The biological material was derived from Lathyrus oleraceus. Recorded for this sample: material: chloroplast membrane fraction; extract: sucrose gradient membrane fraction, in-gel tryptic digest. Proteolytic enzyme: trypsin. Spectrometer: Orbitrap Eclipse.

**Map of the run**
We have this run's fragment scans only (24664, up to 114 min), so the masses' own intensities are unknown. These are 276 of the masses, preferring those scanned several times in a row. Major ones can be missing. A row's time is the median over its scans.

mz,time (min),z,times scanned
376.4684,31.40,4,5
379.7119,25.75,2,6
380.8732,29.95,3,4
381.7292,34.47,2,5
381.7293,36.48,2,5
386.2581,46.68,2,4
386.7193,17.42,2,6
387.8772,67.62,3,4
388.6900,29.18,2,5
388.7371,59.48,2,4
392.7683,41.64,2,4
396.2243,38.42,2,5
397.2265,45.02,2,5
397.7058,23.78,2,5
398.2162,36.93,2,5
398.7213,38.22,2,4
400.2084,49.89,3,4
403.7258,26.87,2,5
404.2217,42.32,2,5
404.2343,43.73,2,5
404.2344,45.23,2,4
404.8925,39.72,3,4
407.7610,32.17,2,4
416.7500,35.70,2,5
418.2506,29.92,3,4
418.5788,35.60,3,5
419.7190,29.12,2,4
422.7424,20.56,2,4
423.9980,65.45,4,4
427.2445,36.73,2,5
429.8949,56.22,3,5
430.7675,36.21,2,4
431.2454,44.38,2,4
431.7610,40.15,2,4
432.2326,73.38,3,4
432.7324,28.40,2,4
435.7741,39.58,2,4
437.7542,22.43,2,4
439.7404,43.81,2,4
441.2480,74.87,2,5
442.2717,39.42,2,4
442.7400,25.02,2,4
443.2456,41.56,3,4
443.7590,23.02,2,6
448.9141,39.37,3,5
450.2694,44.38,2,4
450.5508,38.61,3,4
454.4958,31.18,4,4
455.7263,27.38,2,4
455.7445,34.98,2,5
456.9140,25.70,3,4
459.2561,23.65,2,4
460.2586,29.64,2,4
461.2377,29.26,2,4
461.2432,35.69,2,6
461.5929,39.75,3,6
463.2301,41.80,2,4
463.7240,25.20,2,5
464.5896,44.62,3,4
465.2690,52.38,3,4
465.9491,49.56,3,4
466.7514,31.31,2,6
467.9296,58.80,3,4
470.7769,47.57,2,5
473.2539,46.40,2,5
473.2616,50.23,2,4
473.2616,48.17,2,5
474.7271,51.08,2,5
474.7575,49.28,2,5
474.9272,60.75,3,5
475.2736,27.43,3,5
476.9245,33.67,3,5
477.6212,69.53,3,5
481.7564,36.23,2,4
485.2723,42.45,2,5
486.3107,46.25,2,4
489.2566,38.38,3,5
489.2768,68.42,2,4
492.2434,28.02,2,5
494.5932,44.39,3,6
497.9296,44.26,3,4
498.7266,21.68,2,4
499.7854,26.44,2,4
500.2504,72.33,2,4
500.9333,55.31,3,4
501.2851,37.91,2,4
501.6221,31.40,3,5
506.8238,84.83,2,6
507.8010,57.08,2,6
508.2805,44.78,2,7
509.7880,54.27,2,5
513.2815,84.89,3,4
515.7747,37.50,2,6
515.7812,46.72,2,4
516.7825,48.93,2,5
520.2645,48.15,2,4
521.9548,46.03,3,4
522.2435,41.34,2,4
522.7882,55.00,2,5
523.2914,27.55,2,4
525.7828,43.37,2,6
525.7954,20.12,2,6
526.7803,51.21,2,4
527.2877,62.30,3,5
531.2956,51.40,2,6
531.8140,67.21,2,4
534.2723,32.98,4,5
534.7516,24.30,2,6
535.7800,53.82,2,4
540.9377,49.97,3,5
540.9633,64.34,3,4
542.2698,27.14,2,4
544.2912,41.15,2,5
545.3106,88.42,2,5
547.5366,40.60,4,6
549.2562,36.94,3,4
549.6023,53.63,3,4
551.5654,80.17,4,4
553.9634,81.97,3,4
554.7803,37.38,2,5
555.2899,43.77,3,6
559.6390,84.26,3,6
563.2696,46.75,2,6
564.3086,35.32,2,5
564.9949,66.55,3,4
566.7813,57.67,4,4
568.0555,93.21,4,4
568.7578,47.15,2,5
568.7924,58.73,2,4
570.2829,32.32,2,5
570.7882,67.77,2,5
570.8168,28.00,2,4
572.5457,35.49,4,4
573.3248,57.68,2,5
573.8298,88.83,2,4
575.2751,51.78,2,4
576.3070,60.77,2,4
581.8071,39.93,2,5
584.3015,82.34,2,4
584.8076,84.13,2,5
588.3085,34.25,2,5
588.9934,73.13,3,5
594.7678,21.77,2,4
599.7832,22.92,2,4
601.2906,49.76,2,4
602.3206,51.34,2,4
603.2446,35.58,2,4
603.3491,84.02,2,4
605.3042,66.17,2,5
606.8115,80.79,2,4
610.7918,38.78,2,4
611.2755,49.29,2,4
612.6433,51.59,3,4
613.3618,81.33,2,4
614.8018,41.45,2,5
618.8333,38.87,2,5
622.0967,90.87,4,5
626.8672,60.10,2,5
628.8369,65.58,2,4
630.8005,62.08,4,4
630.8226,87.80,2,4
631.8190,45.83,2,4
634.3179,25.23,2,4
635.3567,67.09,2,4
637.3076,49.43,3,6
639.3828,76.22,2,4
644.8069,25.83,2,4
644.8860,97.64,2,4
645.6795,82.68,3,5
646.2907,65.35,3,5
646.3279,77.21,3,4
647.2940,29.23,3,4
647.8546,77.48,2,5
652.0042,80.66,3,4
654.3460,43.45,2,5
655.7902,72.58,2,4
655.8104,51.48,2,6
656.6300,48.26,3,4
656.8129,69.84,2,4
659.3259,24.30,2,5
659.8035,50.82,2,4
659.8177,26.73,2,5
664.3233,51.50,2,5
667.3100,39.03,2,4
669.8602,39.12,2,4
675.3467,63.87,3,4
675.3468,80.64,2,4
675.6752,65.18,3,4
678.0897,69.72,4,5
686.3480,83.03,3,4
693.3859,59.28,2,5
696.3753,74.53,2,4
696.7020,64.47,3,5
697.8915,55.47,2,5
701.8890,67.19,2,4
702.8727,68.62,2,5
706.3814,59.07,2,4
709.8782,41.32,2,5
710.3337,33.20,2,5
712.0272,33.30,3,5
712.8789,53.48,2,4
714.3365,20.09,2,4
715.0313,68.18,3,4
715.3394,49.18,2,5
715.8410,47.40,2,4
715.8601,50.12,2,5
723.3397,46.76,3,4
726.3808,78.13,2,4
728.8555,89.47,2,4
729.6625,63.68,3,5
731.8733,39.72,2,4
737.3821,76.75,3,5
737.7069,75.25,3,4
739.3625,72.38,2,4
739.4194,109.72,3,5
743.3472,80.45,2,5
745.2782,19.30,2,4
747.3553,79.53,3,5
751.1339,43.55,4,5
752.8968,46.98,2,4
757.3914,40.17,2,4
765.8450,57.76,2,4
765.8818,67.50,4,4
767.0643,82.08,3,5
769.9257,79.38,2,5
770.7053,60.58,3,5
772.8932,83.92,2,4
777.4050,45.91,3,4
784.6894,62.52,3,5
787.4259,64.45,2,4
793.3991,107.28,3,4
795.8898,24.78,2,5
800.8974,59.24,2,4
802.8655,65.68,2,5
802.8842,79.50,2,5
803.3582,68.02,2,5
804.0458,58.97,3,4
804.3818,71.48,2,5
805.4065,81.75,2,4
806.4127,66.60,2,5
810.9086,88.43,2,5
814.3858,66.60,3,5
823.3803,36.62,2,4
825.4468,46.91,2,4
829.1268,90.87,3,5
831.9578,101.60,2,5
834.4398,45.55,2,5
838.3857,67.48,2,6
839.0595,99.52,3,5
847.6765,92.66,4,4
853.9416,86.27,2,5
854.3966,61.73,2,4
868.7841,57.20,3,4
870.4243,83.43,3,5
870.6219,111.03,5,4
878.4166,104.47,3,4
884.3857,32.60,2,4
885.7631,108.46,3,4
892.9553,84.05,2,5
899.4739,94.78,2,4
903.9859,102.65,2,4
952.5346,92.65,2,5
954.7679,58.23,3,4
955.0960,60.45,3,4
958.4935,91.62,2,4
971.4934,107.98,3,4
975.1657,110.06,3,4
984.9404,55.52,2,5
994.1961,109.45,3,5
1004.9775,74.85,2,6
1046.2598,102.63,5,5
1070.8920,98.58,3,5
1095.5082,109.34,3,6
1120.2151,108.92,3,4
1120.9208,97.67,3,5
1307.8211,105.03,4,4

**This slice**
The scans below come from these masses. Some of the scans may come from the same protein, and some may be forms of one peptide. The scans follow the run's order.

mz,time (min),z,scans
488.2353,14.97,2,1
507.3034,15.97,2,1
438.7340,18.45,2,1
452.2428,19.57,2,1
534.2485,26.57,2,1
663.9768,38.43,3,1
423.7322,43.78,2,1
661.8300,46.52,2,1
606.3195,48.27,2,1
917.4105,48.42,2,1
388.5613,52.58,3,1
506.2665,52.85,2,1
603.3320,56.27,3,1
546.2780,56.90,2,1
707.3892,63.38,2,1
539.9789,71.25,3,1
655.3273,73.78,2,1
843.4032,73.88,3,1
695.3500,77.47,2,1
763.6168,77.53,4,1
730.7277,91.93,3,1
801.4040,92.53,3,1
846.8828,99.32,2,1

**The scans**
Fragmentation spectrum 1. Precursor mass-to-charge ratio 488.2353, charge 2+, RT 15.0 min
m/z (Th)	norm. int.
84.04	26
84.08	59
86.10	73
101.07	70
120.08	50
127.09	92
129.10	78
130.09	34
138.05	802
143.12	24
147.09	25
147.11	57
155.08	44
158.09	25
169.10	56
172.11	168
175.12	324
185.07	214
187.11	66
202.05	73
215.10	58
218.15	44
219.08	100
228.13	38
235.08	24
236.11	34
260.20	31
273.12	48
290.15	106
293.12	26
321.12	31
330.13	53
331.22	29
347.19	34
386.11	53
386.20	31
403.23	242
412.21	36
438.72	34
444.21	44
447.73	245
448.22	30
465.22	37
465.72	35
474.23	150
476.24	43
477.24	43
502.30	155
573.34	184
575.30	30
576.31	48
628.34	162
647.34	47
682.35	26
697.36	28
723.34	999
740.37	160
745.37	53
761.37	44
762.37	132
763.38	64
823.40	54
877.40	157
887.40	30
Leading candidate: VDDAVEEAK
Estimated probability: 0.90
Other possibilities: nothing close
From: GPI inositol-deacylase (KIW84_050019, A0A9D4WHG6)
Ions assigned:
147.11 → y1+
218.15 → y2+
347.19 → y3+
476.24 → y4+
575.30 → y5+
761.37 → y7+
215.10 → b2+
330.13 → b3+
129.10 → y1-H2O+
130.09 → y1-NH3+
187.11 → a2+
84.04 → imm E-H2O
84.08 → imm K-NH3

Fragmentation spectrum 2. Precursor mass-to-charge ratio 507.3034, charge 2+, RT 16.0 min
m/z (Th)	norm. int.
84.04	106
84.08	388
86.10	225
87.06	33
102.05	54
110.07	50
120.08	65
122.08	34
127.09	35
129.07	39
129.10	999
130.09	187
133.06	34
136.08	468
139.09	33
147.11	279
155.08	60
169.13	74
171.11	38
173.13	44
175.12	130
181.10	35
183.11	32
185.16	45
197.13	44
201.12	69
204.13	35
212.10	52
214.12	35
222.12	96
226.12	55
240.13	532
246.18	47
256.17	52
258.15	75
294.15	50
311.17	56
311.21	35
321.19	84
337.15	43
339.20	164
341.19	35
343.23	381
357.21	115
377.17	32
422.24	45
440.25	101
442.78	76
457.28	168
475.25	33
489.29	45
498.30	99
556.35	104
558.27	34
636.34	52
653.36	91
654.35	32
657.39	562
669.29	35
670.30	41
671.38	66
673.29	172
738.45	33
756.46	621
Leading candidate: EKVTVNPVK
Estimated probability: 0.99
Other possibilities: nothing close
From: C-terminal processing peptidase (KIW84_063777, A0A9D4WAY5)
Ions assigned:
147.11 → y1+
246.18 → y2+
343.23 → y3+
457.28 → y4+
556.35 → y5+
657.39 → y6+
756.46 → y7+
442.78 → y8++
258.15 → b2+
357.21 → b3+
671.38 → b6+
129.10 → y1-H2O+
130.09 → y1-NH3+
738.45 → y7-H2O+
240.13 → b2-H2O+
339.20 → b3-H2O+
440.25 → b4-H2O+
653.36 → b6-H2O+
654.35 → b6-NH3+
102.05 → a1+
498.30 → precursor-H2O++
169.13 → int. PV-CO
173.13 → int. VT-CO
183.11 → int. VT-H2O
197.13 → int. PV
201.12 → int. VT
212.10 → int. NP
214.12 → int. VN
311.17 → int. VNP
84.04 → imm E-H2O
84.08 → imm K-NH3
87.06 → imm N

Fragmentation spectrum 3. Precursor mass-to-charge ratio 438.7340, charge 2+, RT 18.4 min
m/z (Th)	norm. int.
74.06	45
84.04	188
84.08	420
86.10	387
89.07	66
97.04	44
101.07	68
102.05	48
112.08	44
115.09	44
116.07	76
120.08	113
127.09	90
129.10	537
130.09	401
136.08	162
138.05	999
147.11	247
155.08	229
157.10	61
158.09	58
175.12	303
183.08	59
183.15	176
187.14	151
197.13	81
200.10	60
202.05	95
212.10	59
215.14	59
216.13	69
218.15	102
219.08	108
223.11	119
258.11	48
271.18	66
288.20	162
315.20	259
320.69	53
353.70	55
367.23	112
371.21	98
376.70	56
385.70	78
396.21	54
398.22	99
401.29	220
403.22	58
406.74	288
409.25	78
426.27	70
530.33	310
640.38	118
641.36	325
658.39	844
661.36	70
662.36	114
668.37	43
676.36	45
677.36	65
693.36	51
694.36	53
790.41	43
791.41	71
Leading candidate: AM(ox)QEILR
Estimated probability: 0.99
Other possibilities: nothing close
From: 2-phytyl-1,4-beta-naphthoquinone methyltransferase, chloroplastic (MENG, A0A9D5B7J1)
Ions assigned:
175.12 → y1+
288.20 → y2+
401.29 → y3+
530.33 → y4+
658.39 → y5+
403.22 → y6++
219.08 → b2+
158.09 → y1-NH3+
271.18 → y2-NH3+
640.38 → y5-H2O+
641.36 → y5-NH3+
320.69 → y5-H2O++
155.08 → b2-CH4SO+
406.74 → precursor-CH4SO++
84.04 → imm E-H2O
86.10 → imm L/I
101.07 → imm Q
102.05 → imm E
Probably co-isolated: SKPIPPGGTYPAK, 3+, precursor 438.25. Ions: y1+ 147.11, b2+ 216.13, y2+ 218.15, y3+ 315.20, b4+ 426.27, y7+ 693.36, y8+ 790.41

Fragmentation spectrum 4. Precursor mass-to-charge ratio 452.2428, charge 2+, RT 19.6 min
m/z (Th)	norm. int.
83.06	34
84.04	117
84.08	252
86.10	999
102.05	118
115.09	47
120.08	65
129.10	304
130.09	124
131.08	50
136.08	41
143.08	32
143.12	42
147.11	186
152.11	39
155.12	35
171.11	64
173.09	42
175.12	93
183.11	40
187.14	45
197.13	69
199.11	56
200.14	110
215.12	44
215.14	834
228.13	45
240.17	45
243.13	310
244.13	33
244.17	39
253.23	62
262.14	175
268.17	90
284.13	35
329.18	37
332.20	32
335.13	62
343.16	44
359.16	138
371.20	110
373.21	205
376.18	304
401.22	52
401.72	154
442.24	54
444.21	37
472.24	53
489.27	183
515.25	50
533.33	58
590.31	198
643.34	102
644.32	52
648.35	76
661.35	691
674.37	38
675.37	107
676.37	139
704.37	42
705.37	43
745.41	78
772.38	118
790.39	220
Leading candidate: LEATLNDK
Estimated probability: 0.99
Other possibilities: nothing close
From: GPI inositol-deacylase (KIW84_050019, A0A9D4WHG6)
Ions assigned:
147.11 → y1+
262.14 → y2+
376.18 → y3+
489.27 → y4+
590.31 → y5+
661.35 → y6+
790.39 → y7+
243.13 → b2+
129.10 → y1-H2O+
130.09 → y1-NH3+
244.13 → y2-H2O+
359.16 → y3-NH3+
472.24 → y4-NH3+
643.34 → y6-H2O+
644.32 → y6-NH3+
772.38 → y7-H2O+
215.14 → a2+
173.09 → int. AT
200.14 → int. LN-CO
228.13 → int. LN
329.18 → int. TLN
343.16 → int. LND
444.21 → int. TLND
84.04 → imm E-H2O
84.08 → imm K-NH3
86.10 → imm L/I
102.05 → imm E

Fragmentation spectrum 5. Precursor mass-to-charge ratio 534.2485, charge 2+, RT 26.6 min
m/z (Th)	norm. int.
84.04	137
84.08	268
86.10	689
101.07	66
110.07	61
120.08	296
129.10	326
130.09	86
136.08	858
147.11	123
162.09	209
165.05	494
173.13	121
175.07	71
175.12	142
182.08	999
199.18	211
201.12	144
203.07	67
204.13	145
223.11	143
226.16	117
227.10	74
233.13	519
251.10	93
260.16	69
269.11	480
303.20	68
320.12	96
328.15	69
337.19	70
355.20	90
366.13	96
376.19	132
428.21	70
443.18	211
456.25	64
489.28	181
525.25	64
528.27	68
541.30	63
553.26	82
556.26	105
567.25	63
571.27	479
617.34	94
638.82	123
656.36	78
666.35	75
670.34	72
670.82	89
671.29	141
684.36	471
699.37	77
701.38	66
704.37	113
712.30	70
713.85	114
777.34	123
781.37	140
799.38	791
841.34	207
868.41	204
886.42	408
Leading candidate: KPETDIDSY
Estimated probability: 0.99
Other possibilities: nothing close
From: ACT domain-containing protein ACR (KIW84_066208, A0A9D4WHK6)
Ions assigned:
182.08 → y1+
269.11 → y2+
226.16 → b2+
355.20 → b3+
456.25 → b4+
571.27 → b5+
684.36 → b6+
799.38 → b7+
886.42 → b8+
251.10 → y2-H2O+
366.13 → y3-H2O+
337.19 → b3-H2O+
553.26 → b5-H2O+
666.35 → b6-H2O+
781.37 → b7-H2O+
868.41 → b8-H2O+
656.36 → a6+
175.07 → int. DS-CO
203.07 → int. DS
227.10 → int. PE
328.15 → int. PET
443.18 → int. PETD
556.26 → int. PETDI
671.29 → int. PETDID
84.04 → imm E-H2O
84.08 → imm K-NH3
86.10 → imm L/I
136.08 → imm Y

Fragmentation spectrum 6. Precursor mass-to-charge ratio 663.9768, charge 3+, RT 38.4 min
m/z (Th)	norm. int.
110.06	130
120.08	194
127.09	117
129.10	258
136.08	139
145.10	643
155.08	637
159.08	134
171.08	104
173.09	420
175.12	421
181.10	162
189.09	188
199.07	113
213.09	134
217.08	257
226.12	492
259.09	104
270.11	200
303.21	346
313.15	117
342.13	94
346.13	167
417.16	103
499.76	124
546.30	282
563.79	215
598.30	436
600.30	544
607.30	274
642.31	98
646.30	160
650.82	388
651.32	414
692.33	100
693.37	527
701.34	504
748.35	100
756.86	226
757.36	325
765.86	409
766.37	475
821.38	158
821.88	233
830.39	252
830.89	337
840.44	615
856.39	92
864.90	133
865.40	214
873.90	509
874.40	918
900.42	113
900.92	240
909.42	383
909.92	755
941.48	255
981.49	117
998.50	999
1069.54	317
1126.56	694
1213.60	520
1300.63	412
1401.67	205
Leading candidate: ATASEETSSGAGTFFNEKR
Estimated probability: 0.99
Other possibilities: nothing close
From: Cyanobacterial aminoacyl-tRNA synthetase CAAD domain-containing protein (KIW84_023003, A0A9D4YDW2)
Ions assigned:
175.12 → y1+
303.21 → y2+
546.30 → y4+
693.37 → y5+
840.44 → y6+
941.48 → y7+
998.50 → y8+
499.76 → y8++
1069.54 → y9+
1126.56 → y10+
563.79 → y10++
1213.60 → y11+
607.30 → y11++
1300.63 → y12+
650.82 → y12++
1401.67 → y13+
701.34 → y13++
765.86 → y14++
830.39 → y15++
873.90 → y16++
909.42 → y17++
173.09 → b2+
981.49 → y8-NH3+
598.30 → y11-H2O++
692.33 → y13-H2O++
756.86 → y14-H2O++
757.36 → y14-NH3++
821.38 → y15-H2O++
864.90 → y16-H2O++
900.42 → y17-H2O++
155.08 → b2-H2O+
226.12 → b3-H2O+
313.15 → b4-H2O+
145.10 → a2+
159.08 → int. AS
171.08 → int. TS-H2O
189.09 → int. TS
199.07 → int. SE-H2O
217.08 → int. SE
259.09 → int. EE
346.13 → int. SEE
417.16 → int. ASEE
120.08 → imm F
651.32 → y12++ isotope
766.37 → y14++ isotope
821.88 → y15-H2O++ isotope
830.89 → y15++ isotope
865.40 → y16-H2O++ isotope
874.40 → y16++ isotope
900.92 → y17-H2O++ isotope
909.92 → y17++ isotope

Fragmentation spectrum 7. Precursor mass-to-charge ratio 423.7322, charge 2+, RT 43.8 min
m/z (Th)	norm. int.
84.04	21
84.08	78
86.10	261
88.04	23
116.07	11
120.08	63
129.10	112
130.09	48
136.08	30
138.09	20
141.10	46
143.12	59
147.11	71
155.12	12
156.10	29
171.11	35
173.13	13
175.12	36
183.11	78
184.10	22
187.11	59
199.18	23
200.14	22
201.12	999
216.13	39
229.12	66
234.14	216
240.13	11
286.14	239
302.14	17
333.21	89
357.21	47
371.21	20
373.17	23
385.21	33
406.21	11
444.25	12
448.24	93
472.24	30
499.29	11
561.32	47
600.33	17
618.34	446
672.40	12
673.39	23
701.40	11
Leading candidate: DLGLDVSK
Estimated probability: 0.99
Other possibilities: nothing close
From: ACT domain-containing protein ACR (KIW84_066208, A0A9D4WHK6)
Ions assigned:
147.11 → y1+
234.14 → y2+
333.21 → y3+
448.24 → y4+
561.32 → y5+
618.34 → y6+
229.12 → b2+
286.14 → b3+
129.10 → y1-H2O+
130.09 → y1-NH3+
216.13 → y2-H2O+
600.33 → y6-H2O+
357.21 → y7-H2O++
88.04 → a1+
201.12 → a2+
143.12 → int. LG-CO
171.11 → int. LG
187.11 → int. VS
302.14 → int. DVS
385.21 → int. GLDV
84.08 → imm K-NH3
86.10 → imm L/I

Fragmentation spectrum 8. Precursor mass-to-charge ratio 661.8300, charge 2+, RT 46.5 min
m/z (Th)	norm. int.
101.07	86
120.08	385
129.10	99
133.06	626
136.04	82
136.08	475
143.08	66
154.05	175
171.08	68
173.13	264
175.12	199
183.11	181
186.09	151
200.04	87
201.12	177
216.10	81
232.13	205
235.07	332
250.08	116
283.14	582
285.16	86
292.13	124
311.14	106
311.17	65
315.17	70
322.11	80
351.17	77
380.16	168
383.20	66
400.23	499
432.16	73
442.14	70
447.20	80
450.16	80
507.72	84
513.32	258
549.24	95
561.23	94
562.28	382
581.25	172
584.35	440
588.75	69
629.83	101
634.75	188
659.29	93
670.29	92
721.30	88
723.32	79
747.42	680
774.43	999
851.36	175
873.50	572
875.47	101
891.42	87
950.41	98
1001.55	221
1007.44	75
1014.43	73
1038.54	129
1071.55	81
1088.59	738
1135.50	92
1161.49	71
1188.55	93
Leading candidate: SM(ox)SQVLVNC(cam)LR
Estimated probability: 0.99
Other possibilities: nothing close
From: ACT domain-containing protein ACR (KIW84_066208, A0A9D4WHK6)
Ions assigned:
175.12 → y1+
562.28 → y4+
774.43 → y6+
873.50 → y7+
1001.55 → y8+
1088.59 → y9+
235.07 → b2+
322.11 → b3+
450.16 → b4+
549.24 → b5+
171.08 → b2-CH4SO+
432.16 → b4-H2O+
629.83 → precursor-CH4SO++
315.17 → int. SQV
101.07 → imm Q

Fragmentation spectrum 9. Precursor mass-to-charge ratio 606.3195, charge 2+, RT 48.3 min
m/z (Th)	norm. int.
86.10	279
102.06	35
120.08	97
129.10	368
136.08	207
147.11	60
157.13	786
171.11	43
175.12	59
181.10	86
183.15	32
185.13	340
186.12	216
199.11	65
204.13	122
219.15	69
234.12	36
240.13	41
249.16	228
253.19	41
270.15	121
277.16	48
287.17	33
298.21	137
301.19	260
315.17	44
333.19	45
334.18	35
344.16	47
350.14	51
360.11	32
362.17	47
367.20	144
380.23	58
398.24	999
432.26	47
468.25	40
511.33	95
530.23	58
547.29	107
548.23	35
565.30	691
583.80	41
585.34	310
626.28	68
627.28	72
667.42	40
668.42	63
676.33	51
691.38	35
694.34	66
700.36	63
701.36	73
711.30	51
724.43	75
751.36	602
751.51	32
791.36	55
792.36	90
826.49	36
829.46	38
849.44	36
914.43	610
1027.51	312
Leading candidate: AILYGEPTYGK
Estimated probability: 0.99
Other possibilities: nothing close
From: C-terminal processing peptidase (KIW84_063777, A0A9D4WAY5)
Ions assigned:
147.11 → y1+
204.13 → y2+
367.20 → y3+
468.25 → y4+
565.30 → y5+
694.34 → y6+
751.36 → y7+
914.43 → y8+
1027.51 → y9+
185.13 → b2+
298.21 → b3+
129.10 → y1-H2O+
547.29 → y5-H2O+
676.33 → y6-H2O+
157.13 → a2+
171.11 → int. PT-CO
181.10 → int. PT-H2O
199.11 → int. PT
249.16 → int. LY-CO
277.16 → int. LY
334.18 → int. LYG
344.16 → int. PTY-H2O
350.14 → int. YGE
362.17 → int. PTY
86.10 → imm L/I
102.06 → imm E
136.08 → imm Y
Probably co-isolated: GKFVDDEPTTGGVIPPGK, 3+, precursor 605.32. Ions: b2+ 186.12, y3+ 301.19, b3+ 333.19, y4+ 398.24, b4+ 432.26, y5+ 511.33, y7+ 667.42, y8+ 724.43, b7+ 791.36

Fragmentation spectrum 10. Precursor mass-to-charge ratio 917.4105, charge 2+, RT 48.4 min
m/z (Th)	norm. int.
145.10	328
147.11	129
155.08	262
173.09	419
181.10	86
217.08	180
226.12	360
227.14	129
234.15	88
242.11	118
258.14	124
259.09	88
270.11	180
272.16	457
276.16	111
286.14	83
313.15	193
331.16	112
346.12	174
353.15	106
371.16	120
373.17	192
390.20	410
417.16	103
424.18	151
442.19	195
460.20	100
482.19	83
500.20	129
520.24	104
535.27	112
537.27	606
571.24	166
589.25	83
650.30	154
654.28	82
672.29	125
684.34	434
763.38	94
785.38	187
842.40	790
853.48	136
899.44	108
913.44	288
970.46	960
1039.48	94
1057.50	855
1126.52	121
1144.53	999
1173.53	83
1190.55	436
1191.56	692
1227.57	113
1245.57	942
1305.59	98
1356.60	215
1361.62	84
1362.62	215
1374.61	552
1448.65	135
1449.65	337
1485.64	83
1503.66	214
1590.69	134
Relative to scan 6, the neutral mass is about 156.10 Da lighter. Recurring here: that scan's b2+. Moved by the same mass: scan 6's y2+ to 147.11 (y1+ here), y4+ to 390.20 (y3+ here), y5+ to 537.27 (y4+ here), y6+ to 684.34 (y5+ here), y7+ to 785.38 (y6+ here).
Leading candidate: ATASEETSSGAGTFFNEK
Estimated probability: 0.99
Other possibilities: nothing close
From: Cyanobacterial aminoacyl-tRNA synthetase CAAD domain-containing protein (KIW84_023003, A0A9D4YDW2)
Ions assigned:
147.11 → y1+
276.16 → y2+
390.20 → y3+
537.27 → y4+
684.34 → y5+
785.38 → y6+
842.40 → y7+
913.44 → y8+
970.46 → y9+
1057.50 → y10+
1144.53 → y11+
1245.57 → y12+
1374.61 → y13+
1503.66 → y14+
1590.69 → y15+
173.09 → b2+
331.16 → b4+
460.20 → b5+
589.25 → b6+
258.14 → y2-H2O+
373.17 → y3-NH3+
520.24 → y4-NH3+
1039.48 → y10-H2O+
1126.52 → y11-H2O+
1227.57 → y12-H2O+
1356.60 → y13-H2O+
1485.64 → y14-H2O+
155.08 → b2-H2O+
226.12 → b3-H2O+
313.15 → b4-H2O+
442.19 → b5-H2O+
571.24 → b6-H2O+
672.29 → b7-H2O+
145.10 → a2+
217.08 → int. SE
259.09 → int. EE
346.12 → int. SEE
417.16 → int. ASEE
Probably co-isolated: TAVISGNPNSEIDSDVSK, 2+, precursor 916.95. Ions: y2+ 234.15, b3+ 272.16, y5+ 535.27, y6+ 650.30, y7+ 763.38, y11+ 1190.55, y13+ 1361.62, y14+ 1448.65

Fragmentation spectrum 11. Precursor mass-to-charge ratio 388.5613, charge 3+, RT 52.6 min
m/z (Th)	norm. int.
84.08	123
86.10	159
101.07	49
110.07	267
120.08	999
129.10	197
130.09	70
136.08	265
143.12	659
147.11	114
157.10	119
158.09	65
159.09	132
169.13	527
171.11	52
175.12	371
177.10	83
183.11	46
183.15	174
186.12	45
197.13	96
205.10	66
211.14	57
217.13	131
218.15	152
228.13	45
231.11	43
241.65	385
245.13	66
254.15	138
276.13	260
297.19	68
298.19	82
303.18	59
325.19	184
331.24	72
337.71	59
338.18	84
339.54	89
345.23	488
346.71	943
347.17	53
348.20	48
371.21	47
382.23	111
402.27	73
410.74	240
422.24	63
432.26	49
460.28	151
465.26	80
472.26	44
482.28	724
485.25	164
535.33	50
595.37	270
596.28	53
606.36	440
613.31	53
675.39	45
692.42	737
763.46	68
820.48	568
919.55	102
Leading candidate: FPVGAPLHGIR
Estimated probability: 0.99
Other possibilities: nothing close
From: Zeta-carotene desaturase (KIW84_063968, A0A9D5A5I4)
Ions assigned:
175.12 → y1+
345.23 → y3+
482.28 → y4+
241.65 → y4++
595.37 → y5+
298.19 → y5++
692.42 → y6+
346.71 → y6++
763.46 → y7+
382.23 → y7++
820.48 → y8+
410.74 → y8++
919.55 → y9+
460.28 → y9++
339.54 → y10+++
245.13 → b2+
472.26 → b5+
158.09 → y1-NH3+
465.26 → y4-NH3+
675.39 → y6-NH3+
217.13 → a2+
129.10 → int. VG-CO
143.12 → int. GI-CO
157.10 → int. VG
169.13 → int. PV-CO
171.11 → int. GI
183.15 → int. PL-CO
197.13 → int. PV
211.14 → int. PL
228.13 → int. VGA
254.15 → int. PVG
325.19 → int. PVGA
348.20 → int. PLH
535.33 → int. PVGAPL
86.10 → imm L/I
110.07 → imm H
120.08 → imm F

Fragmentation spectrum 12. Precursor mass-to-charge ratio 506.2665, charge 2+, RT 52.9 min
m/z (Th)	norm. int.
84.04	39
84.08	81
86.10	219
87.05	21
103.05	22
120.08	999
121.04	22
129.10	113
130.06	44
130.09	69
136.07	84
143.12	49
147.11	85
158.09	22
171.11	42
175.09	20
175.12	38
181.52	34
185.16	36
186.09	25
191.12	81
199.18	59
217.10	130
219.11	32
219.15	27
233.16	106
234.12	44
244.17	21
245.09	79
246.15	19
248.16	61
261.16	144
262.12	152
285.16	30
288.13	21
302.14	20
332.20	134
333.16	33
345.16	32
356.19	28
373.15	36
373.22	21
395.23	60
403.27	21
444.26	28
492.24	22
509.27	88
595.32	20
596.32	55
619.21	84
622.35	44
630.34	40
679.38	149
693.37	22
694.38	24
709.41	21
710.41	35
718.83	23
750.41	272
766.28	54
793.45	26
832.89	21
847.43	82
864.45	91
Leading candidate: FNAGLNFTK
Estimated probability: 0.99
Other possibilities: nothing close
From: Mitochondrial porin (KIW84_011940, A0A9D5BGC6)
Ions assigned:
147.11 → y1+
248.16 → y2+
395.23 → y3+
509.27 → y4+
622.35 → y5+
679.38 → y6+
750.41 → y7+
864.45 → y8+
262.12 → b2+
333.16 → b3+
129.10 → y1-H2O+
130.09 → y1-NH3+
492.24 → y4-NH3+
847.43 → y8-NH3+
245.09 → b2-NH3+
373.15 → b4-NH3+
234.12 → a2+
143.12 → int. GL-CO
158.09 → int. NA-CO
171.11 → int. GL
186.09 → int. NA
285.16 → int. GLN
356.19 → int. NAGL
84.08 → imm K-NH3
86.10 → imm L/I
87.05 → imm N
120.08 → imm F

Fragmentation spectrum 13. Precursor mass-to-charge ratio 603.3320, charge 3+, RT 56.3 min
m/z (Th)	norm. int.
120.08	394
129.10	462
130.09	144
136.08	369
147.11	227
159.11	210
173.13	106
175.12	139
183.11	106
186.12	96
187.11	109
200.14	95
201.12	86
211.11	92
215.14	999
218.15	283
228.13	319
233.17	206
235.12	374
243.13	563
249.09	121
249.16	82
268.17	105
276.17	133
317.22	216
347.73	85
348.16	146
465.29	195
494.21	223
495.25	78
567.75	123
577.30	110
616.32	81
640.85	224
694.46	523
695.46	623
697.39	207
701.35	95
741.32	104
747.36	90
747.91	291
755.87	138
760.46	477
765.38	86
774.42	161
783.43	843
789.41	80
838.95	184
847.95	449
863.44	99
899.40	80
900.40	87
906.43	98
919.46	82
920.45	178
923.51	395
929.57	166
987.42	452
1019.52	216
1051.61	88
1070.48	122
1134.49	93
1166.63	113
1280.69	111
Compared with scan 4, this peptide measures about 904.50 Da heavier. The peaks in common include scan 4's b2+ and y1+. Shifted by that mass: scan 4's y2+ to 1166.63 (y11+ here), y3+ to 1280.69 (y12+ here).
Leading candidate: LEATLNDKYGVSTVVAK
Estimated probability: 0.99
Other possibilities: nothing close
From: GPI inositol-deacylase (KIW84_050019, A0A9D4WHG6)
Ions assigned:
147.11 → y1+
218.15 → y2+
317.22 → y3+
159.11 → y3++
760.46 → y8+
923.51 → y9+
1051.61 → y10+
1166.63 → y11+
1280.69 → y12+
640.85 → y12++
697.39 → y13++
747.91 → y14++
783.43 → y15++
847.95 → y16++
243.13 → b2+
129.10 → y1-H2O+
130.09 → y1-NH3+
200.14 → y2-H2O+
201.12 → y2-NH3+
774.42 → y15-H2O++
838.95 → y16-H2O++
215.14 → a2+
187.11 → int. VS
228.13 → int. LN
136.08 → imm Y

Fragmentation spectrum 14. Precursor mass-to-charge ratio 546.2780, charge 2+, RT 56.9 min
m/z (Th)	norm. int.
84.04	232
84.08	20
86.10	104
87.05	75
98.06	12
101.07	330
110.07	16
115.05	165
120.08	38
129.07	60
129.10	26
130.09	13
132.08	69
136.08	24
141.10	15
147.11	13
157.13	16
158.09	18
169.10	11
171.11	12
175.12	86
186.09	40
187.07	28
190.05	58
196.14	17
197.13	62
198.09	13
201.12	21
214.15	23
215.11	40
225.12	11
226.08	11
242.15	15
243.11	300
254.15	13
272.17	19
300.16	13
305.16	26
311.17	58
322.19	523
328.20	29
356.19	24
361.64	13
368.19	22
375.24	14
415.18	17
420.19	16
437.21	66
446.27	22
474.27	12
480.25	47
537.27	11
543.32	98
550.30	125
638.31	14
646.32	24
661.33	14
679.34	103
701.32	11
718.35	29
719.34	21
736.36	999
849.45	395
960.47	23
Leading candidate: GGQIGELDFR
Estimated probability: 0.99
Other possibilities: nothing close
From: Zeta-carotene desaturase (KIW84_063968, A0A9D5A5I4)
Ions assigned:
175.12 → y1+
322.19 → y2+
437.21 → y3+
550.30 → y4+
679.34 → y5+
736.36 → y6+
849.45 → y7+
115.05 → b2+
243.11 → b3+
356.19 → b4+
158.09 → y1-NH3+
305.16 → y2-NH3+
420.19 → y3-NH3+
661.33 → y5-H2O+
718.35 → y6-H2O+
719.34 → y6-NH3+
960.47 → y8-NH3+
480.25 → y8-H2O++
226.08 → b3-NH3+
638.31 → b7-NH3+
87.05 → a2+
215.11 → a3+
328.20 → a4+
537.27 → precursor-H2O++
171.11 → int. IG
186.09 → int. GQ
187.07 → int. GE
214.15 → int. QI-CO
242.15 → int. QI
300.16 → int. IGE
415.18 → int. GELD
84.04 → imm E-H2O
86.10 → imm L/I
101.07 → imm Q
120.08 → imm F

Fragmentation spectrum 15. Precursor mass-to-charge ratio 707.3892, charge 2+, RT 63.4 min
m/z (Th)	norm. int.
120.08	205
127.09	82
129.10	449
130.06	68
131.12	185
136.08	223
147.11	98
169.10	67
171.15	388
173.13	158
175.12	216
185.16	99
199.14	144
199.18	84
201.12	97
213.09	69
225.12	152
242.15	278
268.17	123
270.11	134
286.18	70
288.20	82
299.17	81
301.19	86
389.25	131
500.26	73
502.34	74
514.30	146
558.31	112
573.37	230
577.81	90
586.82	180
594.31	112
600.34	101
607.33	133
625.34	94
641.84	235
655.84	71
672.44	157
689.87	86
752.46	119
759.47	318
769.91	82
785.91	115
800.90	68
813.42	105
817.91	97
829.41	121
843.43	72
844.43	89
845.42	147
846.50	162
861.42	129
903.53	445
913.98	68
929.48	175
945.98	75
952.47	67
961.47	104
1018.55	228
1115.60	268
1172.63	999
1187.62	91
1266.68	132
Leading candidate: LQGPDGSSVALTIR
Estimated probability: 0.99
Other possibilities: nothing close
From: C-terminal processing peptidase (KIW84_063777, A0A9D4WAY5)
Ions assigned:
175.12 → y1+
288.20 → y2+
389.25 → y3+
502.34 → y4+
573.37 → y5+
672.44 → y6+
759.47 → y7+
846.50 → y8+
903.53 → y9+
1018.55 → y10+
1115.60 → y11+
558.31 → y11++
1172.63 → y12+
586.82 → y12++
242.15 → b2+
299.17 → b3+
577.81 → y12-H2O++
641.84 → y13-H2O++
225.12 → b2-NH3+
213.09 → int. PD
268.17 → int. ALT-H2O
270.11 → int. GPD
286.18 → int. ALT

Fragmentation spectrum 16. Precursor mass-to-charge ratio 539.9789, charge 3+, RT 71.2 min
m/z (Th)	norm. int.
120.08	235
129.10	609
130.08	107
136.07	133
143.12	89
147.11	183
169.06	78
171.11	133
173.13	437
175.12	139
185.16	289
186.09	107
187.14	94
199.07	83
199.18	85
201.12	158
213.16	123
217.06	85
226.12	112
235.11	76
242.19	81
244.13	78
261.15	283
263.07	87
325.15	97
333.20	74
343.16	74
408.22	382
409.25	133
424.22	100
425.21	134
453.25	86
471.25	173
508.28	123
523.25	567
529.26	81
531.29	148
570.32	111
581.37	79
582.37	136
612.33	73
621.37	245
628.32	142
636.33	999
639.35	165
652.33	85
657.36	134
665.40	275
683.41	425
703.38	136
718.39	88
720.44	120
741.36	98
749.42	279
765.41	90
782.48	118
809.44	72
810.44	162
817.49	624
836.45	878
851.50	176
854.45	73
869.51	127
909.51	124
Leading candidate: VLKPGSTVSILDFNK
Estimated probability: 0.99
Other possibilities: nothing close
From: 2-phytyl-1,4-beta-naphthoquinone methyltransferase, chloroplastic (MENG, A0A9D5B7J1)
Ions assigned:
147.11 → y1+
261.15 → y2+
408.22 → y3+
523.25 → y4+
636.33 → y5+
749.42 → y6+
836.45 → y7+
639.35 → y12++
703.38 → y13++
213.16 → b2+
683.41 → b7+
782.48 → b8+
869.51 → b9+
129.10 → y1-H2O+
130.08 → y1-NH3+
244.13 → y2-NH3+
665.40 → b7-H2O+
333.20 → b7-H2O++
851.50 → b9-H2O+
185.16 → a2+
173.13 → int. TV-CO
201.12 → int. TV
242.19 → int. LK
343.16 → int. PGST
529.26 → int. PGSTVS
120.08 → imm F

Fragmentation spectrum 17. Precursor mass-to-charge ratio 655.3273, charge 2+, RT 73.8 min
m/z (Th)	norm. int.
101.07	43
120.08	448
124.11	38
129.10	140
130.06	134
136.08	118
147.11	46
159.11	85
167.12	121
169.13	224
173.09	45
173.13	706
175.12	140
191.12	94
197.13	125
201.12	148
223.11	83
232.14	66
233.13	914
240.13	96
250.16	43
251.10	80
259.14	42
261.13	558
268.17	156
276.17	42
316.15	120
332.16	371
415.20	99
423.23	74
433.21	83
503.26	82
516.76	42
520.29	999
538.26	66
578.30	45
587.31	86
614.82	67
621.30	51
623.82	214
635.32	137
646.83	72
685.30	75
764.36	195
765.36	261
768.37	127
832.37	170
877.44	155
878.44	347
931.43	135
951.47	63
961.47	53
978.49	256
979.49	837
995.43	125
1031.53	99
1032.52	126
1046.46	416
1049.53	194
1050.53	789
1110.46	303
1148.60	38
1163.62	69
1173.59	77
Leading candidate: M(ox)LATLEDPFTR
Estimated probability: 0.99
Other possibilities: nothing close
From: C-terminal processing peptidase (KIW84_063777, A0A9D4WAY5)
Ions assigned:
175.12 → y1+
276.17 → y2+
423.23 → y3+
520.29 → y4+
635.32 → y5+
764.36 → y6+
877.44 → y7+
978.49 → y8+
1049.53 → y9+
261.13 → b2+
332.16 → b3+
433.21 → b4+
259.14 → y2-NH3+
503.26 → y4-NH3+
961.47 → y8-NH3+
197.13 → b2-CH4SO+
268.17 → b3-CH4SO+
415.20 → b4-H2O+
233.13 → a2+
173.09 → int. AT
120.08 → imm F
Probably co-isolated: TVDYFM(ox)DFTR, 2+, precursor 655.79. Ions: b2+ 201.12, b3+ 316.15, y4+ 538.26, y5+ 685.30, y6+ 832.37, y7+ 995.43, y8+ 1110.46

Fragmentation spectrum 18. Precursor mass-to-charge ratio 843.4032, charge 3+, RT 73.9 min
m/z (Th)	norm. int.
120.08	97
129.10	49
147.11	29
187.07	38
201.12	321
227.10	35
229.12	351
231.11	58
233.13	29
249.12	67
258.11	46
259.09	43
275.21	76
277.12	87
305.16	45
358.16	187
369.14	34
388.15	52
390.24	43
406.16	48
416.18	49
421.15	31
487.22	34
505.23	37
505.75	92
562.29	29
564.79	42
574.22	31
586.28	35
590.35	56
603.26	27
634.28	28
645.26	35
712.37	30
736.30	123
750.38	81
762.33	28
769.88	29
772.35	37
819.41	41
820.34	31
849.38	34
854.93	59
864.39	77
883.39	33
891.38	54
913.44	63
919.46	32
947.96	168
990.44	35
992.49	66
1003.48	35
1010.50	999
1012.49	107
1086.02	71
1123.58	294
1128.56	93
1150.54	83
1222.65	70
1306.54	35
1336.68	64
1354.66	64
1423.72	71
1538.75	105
Leading candidate: VEEFEGEAVDSNVLPYC(cam)SIDKK
Estimated probability: 0.99
Other possibilities: nothing close
From: PGR5-like protein 1A (KIW84_042086, A0A9D4XBN5)
Ions assigned:
147.11 → y1+
275.21 → y2+
390.24 → y3+
590.35 → y5+
750.38 → y6+
913.44 → y7+
1010.50 → y8+
505.75 → y8++
1123.58 → y9+
562.29 → y9++
1222.65 → y10+
1423.72 → y12+
712.37 → y12++
1538.75 → y13+
769.88 → y13++
819.41 → y14++
854.93 → y15++
919.46 → y16++
947.96 → y17++
1012.49 → y18++
1086.02 → y19++
1150.54 → y20++
229.12 → b2+
358.16 → b3+
505.23 → b4+
634.28 → b5+
820.34 → b7+
891.38 → b8+
990.44 → b9+
1306.54 → b12+
129.10 → y1-H2O+
992.49 → y8-H2O+
1003.48 → y18-H2O++
487.22 → b4-H2O+
201.12 → a2+
187.07 → int. EG
249.12 → int. EF-CO
258.11 → int. GEA
259.09 → int. EE
277.12 → int. EF
388.15 → int. EEF-H2O
406.16 → int. EEF
416.18 → int. VDSN
421.15 → int. PYC(cam)
736.30 → int. PYC(cam)SID
120.08 → imm F

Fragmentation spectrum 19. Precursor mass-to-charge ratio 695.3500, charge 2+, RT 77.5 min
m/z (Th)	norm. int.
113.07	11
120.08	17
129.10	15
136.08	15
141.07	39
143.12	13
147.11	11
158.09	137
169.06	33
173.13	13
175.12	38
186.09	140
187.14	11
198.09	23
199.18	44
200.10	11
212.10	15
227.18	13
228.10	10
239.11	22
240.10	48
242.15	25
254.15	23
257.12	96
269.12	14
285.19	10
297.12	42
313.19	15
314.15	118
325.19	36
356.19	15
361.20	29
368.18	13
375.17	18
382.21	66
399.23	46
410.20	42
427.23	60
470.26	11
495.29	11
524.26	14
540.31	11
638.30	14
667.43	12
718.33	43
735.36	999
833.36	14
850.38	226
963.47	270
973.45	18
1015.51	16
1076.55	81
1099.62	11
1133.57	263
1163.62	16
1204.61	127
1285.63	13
Leading candidate: NAAGLIDPNYWR
Estimated probability: 0.99
Other possibilities: nothing close
From: GPI inositol-deacylase (KIW84_050019, A0A9D4WHG6)
Ions assigned:
175.12 → y1+
361.20 → y2+
524.26 → y3+
638.30 → y4+
735.36 → y5+
850.38 → y6+
963.47 → y7+
1076.55 → y8+
1133.57 → y9+
1204.61 → y10+
186.09 → b2+
257.12 → b3+
314.15 → b4+
427.23 → b5+
540.31 → b6+
718.33 → y5-NH3+
833.36 → y6-NH3+
169.06 → b2-NH3+
239.11 → b3-H2O+
240.10 → b3-NH3+
297.12 → b4-NH3+
410.20 → b5-NH3+
158.09 → a2+
399.23 → a5+
199.18 → int. LI-CO
200.10 → int. AAG
212.10 → int. PN
227.18 → int. LI
242.15 → int. AGL
313.19 → int. AAGL
375.17 → int. PNY
136.08 → imm Y

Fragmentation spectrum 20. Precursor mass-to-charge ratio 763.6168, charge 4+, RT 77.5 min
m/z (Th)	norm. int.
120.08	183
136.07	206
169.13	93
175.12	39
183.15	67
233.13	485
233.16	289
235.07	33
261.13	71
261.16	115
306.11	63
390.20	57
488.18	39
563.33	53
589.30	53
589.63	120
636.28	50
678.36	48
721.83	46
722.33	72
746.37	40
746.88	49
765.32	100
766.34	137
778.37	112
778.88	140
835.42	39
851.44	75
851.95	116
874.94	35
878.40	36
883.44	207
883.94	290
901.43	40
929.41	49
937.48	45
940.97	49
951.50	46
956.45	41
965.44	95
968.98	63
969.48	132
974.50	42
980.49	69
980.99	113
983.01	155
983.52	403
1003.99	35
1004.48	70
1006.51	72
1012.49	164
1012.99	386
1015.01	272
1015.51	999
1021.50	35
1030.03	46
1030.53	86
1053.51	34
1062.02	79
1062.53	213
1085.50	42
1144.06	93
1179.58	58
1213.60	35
Leading candidate: FLEASM(ox)AYVSGNPILNDKEYDDLKM(ox)R
Estimated probability: 0.99
Other possibilities: nothing close
From: PGR5-like protein 1A (KIW84_042086, A0A9D4XBN5)
Ions assigned:
175.12 → y1+
563.33 → y4+
678.36 → y5+
956.45 → y7+
1085.50 → y8+
1213.60 → y9+
721.83 → y11++
778.37 → y12++
883.44 → y14++
589.30 → y14+++
968.98 → y16++
1012.49 → y17++
1062.02 → y18++
261.16 → b2+
390.20 → b3+
766.34 → b7+
929.41 → b8+
1021.50 → y8-CH4SO+
746.37 → y12-CH4SO++
851.44 → y14-CH4SO++
874.94 → y14-NH3++
980.49 → y17-CH4SO++
1003.99 → y17-NH3++
1030.03 → y18-CH4SO++
1053.51 → y18-NH3++
233.16 → a2+
306.11 → int. ASM(ox)
120.08 → imm F
136.07 → imm Y
722.33 → y11++ isotope
746.88 → y12-CH4SO++ isotope
778.88 → y12++ isotope
851.95 → y14-CH4SO++ isotope
883.94 → y14++ isotope
969.48 → y16++ isotope
980.99 → y17-CH4SO++ isotope
1004.48 → y17-NH3++ isotope
1012.99 → y17++ isotope
1030.53 → y18-CH4SO++ isotope

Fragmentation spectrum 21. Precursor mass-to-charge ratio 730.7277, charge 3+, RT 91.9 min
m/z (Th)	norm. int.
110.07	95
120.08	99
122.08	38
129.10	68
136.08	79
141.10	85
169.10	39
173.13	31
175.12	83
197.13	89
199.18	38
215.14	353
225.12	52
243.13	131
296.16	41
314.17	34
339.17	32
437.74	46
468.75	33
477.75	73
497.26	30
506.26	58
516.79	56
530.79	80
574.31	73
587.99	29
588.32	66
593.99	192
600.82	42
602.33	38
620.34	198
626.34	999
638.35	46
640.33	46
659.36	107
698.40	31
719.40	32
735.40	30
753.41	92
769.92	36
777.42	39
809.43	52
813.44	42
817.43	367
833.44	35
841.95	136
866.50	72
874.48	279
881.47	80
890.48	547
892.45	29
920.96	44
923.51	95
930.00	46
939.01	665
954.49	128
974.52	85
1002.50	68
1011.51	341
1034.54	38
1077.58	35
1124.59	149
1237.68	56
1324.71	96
Leading candidate: ELAPPGSTLSLIGHSAGGWLAR
Estimated probability: 0.99
Other possibilities: nothing close
From: GPI inositol-deacylase (KIW84_050019, A0A9D4WHG6)
Ions assigned:
175.12 → y1+
602.33 → y5+
659.36 → y6+
817.43 → y8+
954.49 → y9+
477.75 → y9++
1011.51 → y10+
506.26 → y10++
1124.59 → y11+
1237.68 → y12+
1324.71 → y13+
719.40 → y14++
769.92 → y15++
813.44 → y16++
841.95 → y17++
890.48 → y18++
939.01 → y19++
626.34 → y19+++
974.52 → y20++
243.13 → b2+
314.17 → b3+
468.75 → y9-H2O++
497.26 → y10-H2O++
833.44 → y17-NH3++
881.47 → y18-H2O++
930.00 → y19-H2O++
225.12 → b2-H2O+
296.16 → b3-H2O+
215.14 → a2+
141.10 → int. AP-CO
169.10 → int. AP
339.17 → int. PPGS
110.07 → imm H

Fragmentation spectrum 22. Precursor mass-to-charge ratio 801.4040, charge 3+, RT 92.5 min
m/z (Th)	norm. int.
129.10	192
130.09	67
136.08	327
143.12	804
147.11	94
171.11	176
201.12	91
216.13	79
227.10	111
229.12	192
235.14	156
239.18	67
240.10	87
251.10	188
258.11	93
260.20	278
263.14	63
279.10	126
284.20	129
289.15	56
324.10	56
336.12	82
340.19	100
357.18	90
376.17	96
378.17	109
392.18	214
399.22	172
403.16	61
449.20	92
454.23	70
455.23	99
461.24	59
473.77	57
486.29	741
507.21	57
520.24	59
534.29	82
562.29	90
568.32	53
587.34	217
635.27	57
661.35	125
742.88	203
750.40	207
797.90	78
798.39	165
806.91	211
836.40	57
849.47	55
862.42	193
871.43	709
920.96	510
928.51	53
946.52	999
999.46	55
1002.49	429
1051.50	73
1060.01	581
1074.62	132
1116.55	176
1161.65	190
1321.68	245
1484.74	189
Leading candidate: GLLDYVEQYC(cam)SKPVYTPELK
Estimated probability: 0.99
Other possibilities: nothing close
From: GPI inositol-deacylase (KIW84_050019, A0A9D4WHG6)
Ions assigned:
147.11 → y1+
260.20 → y2+
486.29 → y4+
587.34 → y5+
750.40 → y6+
849.47 → y7+
946.52 → y8+
473.77 → y8++
1074.62 → y9+
1161.65 → y10+
1321.68 → y11+
1484.74 → y12+
742.88 → y12++
806.91 → y13++
871.43 → y14++
920.96 → y15++
1002.49 → y16++
1060.01 → y17++
1116.55 → y18++
171.11 → b2+
284.20 → b3+
399.22 → b4+
562.29 → b5+
129.10 → y1-H2O+
130.09 → y1-NH3+
928.51 → y8-H2O+
797.90 → y13-H2O++
798.39 → y13-NH3++
862.42 → y14-H2O++
143.12 → a2+
534.29 → a5+
201.12 → int. LD-CO
216.13 → int. SK
227.10 → int. PE
229.12 → int. LD
235.14 → int. YV-CO
240.10 → int. EQ-H2O
251.10 → int. DY-CO
258.11 → int. EQ
263.14 → int. YV
279.10 → int. DY
324.10 → int. YC(cam)
340.19 → int. PEL
357.18 → int. VEQ
376.17 → int. C(cam)SK
378.17 → int. DYV
392.18 → int. LDY
461.24 → int. PVYT
507.21 → int. DYVE
520.24 → int. YVEQ
136.08 → imm Y

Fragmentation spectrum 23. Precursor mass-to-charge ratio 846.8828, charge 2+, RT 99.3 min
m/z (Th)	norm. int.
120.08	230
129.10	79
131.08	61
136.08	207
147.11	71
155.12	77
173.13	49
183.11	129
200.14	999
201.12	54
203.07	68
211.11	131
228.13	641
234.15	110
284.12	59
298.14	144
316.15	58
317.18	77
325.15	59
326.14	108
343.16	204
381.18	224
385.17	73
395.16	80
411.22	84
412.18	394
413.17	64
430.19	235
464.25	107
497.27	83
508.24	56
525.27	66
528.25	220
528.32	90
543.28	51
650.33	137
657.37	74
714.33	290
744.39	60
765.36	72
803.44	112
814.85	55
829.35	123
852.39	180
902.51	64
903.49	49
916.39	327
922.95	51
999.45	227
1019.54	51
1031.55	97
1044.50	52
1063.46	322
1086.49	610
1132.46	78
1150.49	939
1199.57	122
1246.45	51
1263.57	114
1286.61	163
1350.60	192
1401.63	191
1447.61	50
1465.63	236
Leading candidate: NLDSISFSDWFM(ox)SK
Estimated probability: 0.99
Other possibilities: nothing close
From: Zeta-carotene desaturase (KIW84_063968, A0A9D5A5I4)
Ions assigned:
147.11 → y1+
234.15 → y2+
381.18 → y3+
528.25 → y4+
714.33 → y5+
829.35 → y6+
916.39 → y7+
1063.46 → y8+
1150.49 → y9+
1263.57 → y10+
1350.60 → y11+
1465.63 → y12+
228.13 → b2+
343.16 → b3+
430.19 → b4+
543.28 → b5+
129.10 → y1-H2O+
317.18 → y3-CH4SO+
464.25 → y4-CH4SO+
650.33 → y5-CH4SO+
765.36 → y6-CH4SO+
852.39 → y7-CH4SO+
999.45 → y8-CH4SO+
1086.49 → y9-CH4SO+
1199.57 → y10-CH4SO+
1286.61 → y11-CH4SO+
1401.63 → y12-CH4SO+
211.11 → b2-NH3+
325.15 → b3-H2O+
326.14 → b3-NH3+
412.18 → b4-H2O+
413.17 → b4-NH3+
525.27 → b5-H2O+
200.14 → a2+
173.13 → int. SI-CO
183.11 → int. SI-H2O
201.12 → int. SI
203.07 → int. DS
298.14 → int. LDS-H2O
316.15 → int. LDS
120.08 → imm F

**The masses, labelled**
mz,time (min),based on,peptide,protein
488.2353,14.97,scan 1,VDDAVEEAK,GPI inositol-deacylase (A0A9D4WHG6)
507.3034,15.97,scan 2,EKVTVNPVK,C-terminal processing peptidase (A0A9D4WAY5)
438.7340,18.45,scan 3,AM(ox)QEILR,MENG
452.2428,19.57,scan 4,LEATLNDK,GPI inositol-deacylase (A0A9D4WHG6)
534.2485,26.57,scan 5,KPETDIDSY,ACT domain-containing protein ACR (A0A9D4WHK6)
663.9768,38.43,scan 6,ATASEETSSGAGTFFNEKR,Cyanobacterial aminoacyl-tRNA synthetase CAAD domain-containing protein (A0A9D4YDW2)
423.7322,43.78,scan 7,DLGLDVSK,ACT domain-containing protein ACR (A0A9D4WHK6)
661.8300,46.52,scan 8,SM(ox)SQVLVNC(cam)LR,ACT domain-containing protein ACR (A0A9D4WHK6)
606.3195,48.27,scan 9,AILYGEPTYGK,C-terminal processing peptidase (A0A9D4WAY5)
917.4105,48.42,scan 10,ATASEETSSGAGTFFNEK,Cyanobacterial aminoacyl-tRNA synthetase CAAD domain-containing protein (A0A9D4YDW2)
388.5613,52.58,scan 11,FPVGAPLHGIR,Zeta-carotene desaturase (A0A9D5A5I4)
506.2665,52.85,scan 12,FNAGLNFTK,Mitochondrial porin (A0A9D5BGC6)
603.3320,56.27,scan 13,LEATLNDKYGVSTVVAK,GPI inositol-deacylase (A0A9D4WHG6)
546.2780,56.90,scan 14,GGQIGELDFR,Zeta-carotene desaturase (A0A9D5A5I4)
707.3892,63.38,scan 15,LQGPDGSSVALTIR,C-terminal processing peptidase (A0A9D4WAY5)
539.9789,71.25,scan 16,VLKPGSTVSILDFNK,MENG
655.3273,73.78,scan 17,M(ox)LATLEDPFTR,C-terminal processing peptidase (A0A9D4WAY5)
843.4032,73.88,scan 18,VEEFEGEAVDSNVLPYC(cam)SIDKK,PGR5-like protein 1A (A0A9D4XBN5)
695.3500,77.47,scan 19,NAAGLIDPNYWR,GPI inositol-deacylase (A0A9D4WHG6)
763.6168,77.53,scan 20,FLEASM(ox)AYVSGNPILNDKEYDDLKM(ox)R,PGR5-like protein 1A (A0A9D4XBN5)
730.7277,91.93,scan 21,ELAPPGSTLSLIGHSAGGWLAR,GPI inositol-deacylase (A0A9D4WHG6)
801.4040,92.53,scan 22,GLLDYVEQYC(cam)SKPVYTPELK,GPI inositol-deacylase (A0A9D4WHG6)
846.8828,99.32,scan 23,NLDSISFSDWFM(ox)SK,Zeta-carotene desaturase (A0A9D5A5I4)

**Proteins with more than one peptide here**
- Scans 1, 4, 13, 19, 21 and 22: 6 peptides of GPI inositol-deacylase (KIW84_050019, A0A9D4WHG6). These scans cover residues 52-68, 77-88, 104-134 and 171-190 of its 315 residues.
- Scans 2, 9, 15 and 17: 4 peptides of C-terminal processing peptidase (KIW84_063777, A0A9D4WAY5). These scans cover residues 166-176, 256-269, 282-290 and 417-427 of its 500 residues.
- Scans 3 and 16: 2 peptides of 2-phytyl-1,4-beta-naphthoquinone methyltransferase, chloroplastic (MENG, A0A9D5B7J1). These scans cover residues 173-194 of its 270 residues.
- Scans 5, 7 and 8: 3 peptides of ACT domain-containing protein ACR (KIW84_066208, A0A9D4WHK6). These scans cover residues 111-118, 259-269 and 274-282 of its 282 residues.
- Scans 6 and 10: 2 peptides of Cyanobacterial aminoacyl-tRNA synthetase CAAD domain-containing protein (KIW84_023003, A0A9D4YDW2). These scans cover residues 137-155 of its 280 residues.
- Scans 11, 14 and 23: 3 peptides of Zeta-carotene desaturase (KIW84_063968, A0A9D5A5I4). These scans cover residues 158-178 and 219-232 of its 576 residues.
- Scans 18 and 20: 2 peptides of PGR5-like protein 1A (KIW84_042086, A0A9D4XBN5). These scans cover residues 99-120 and 176-201 of its 356 residues.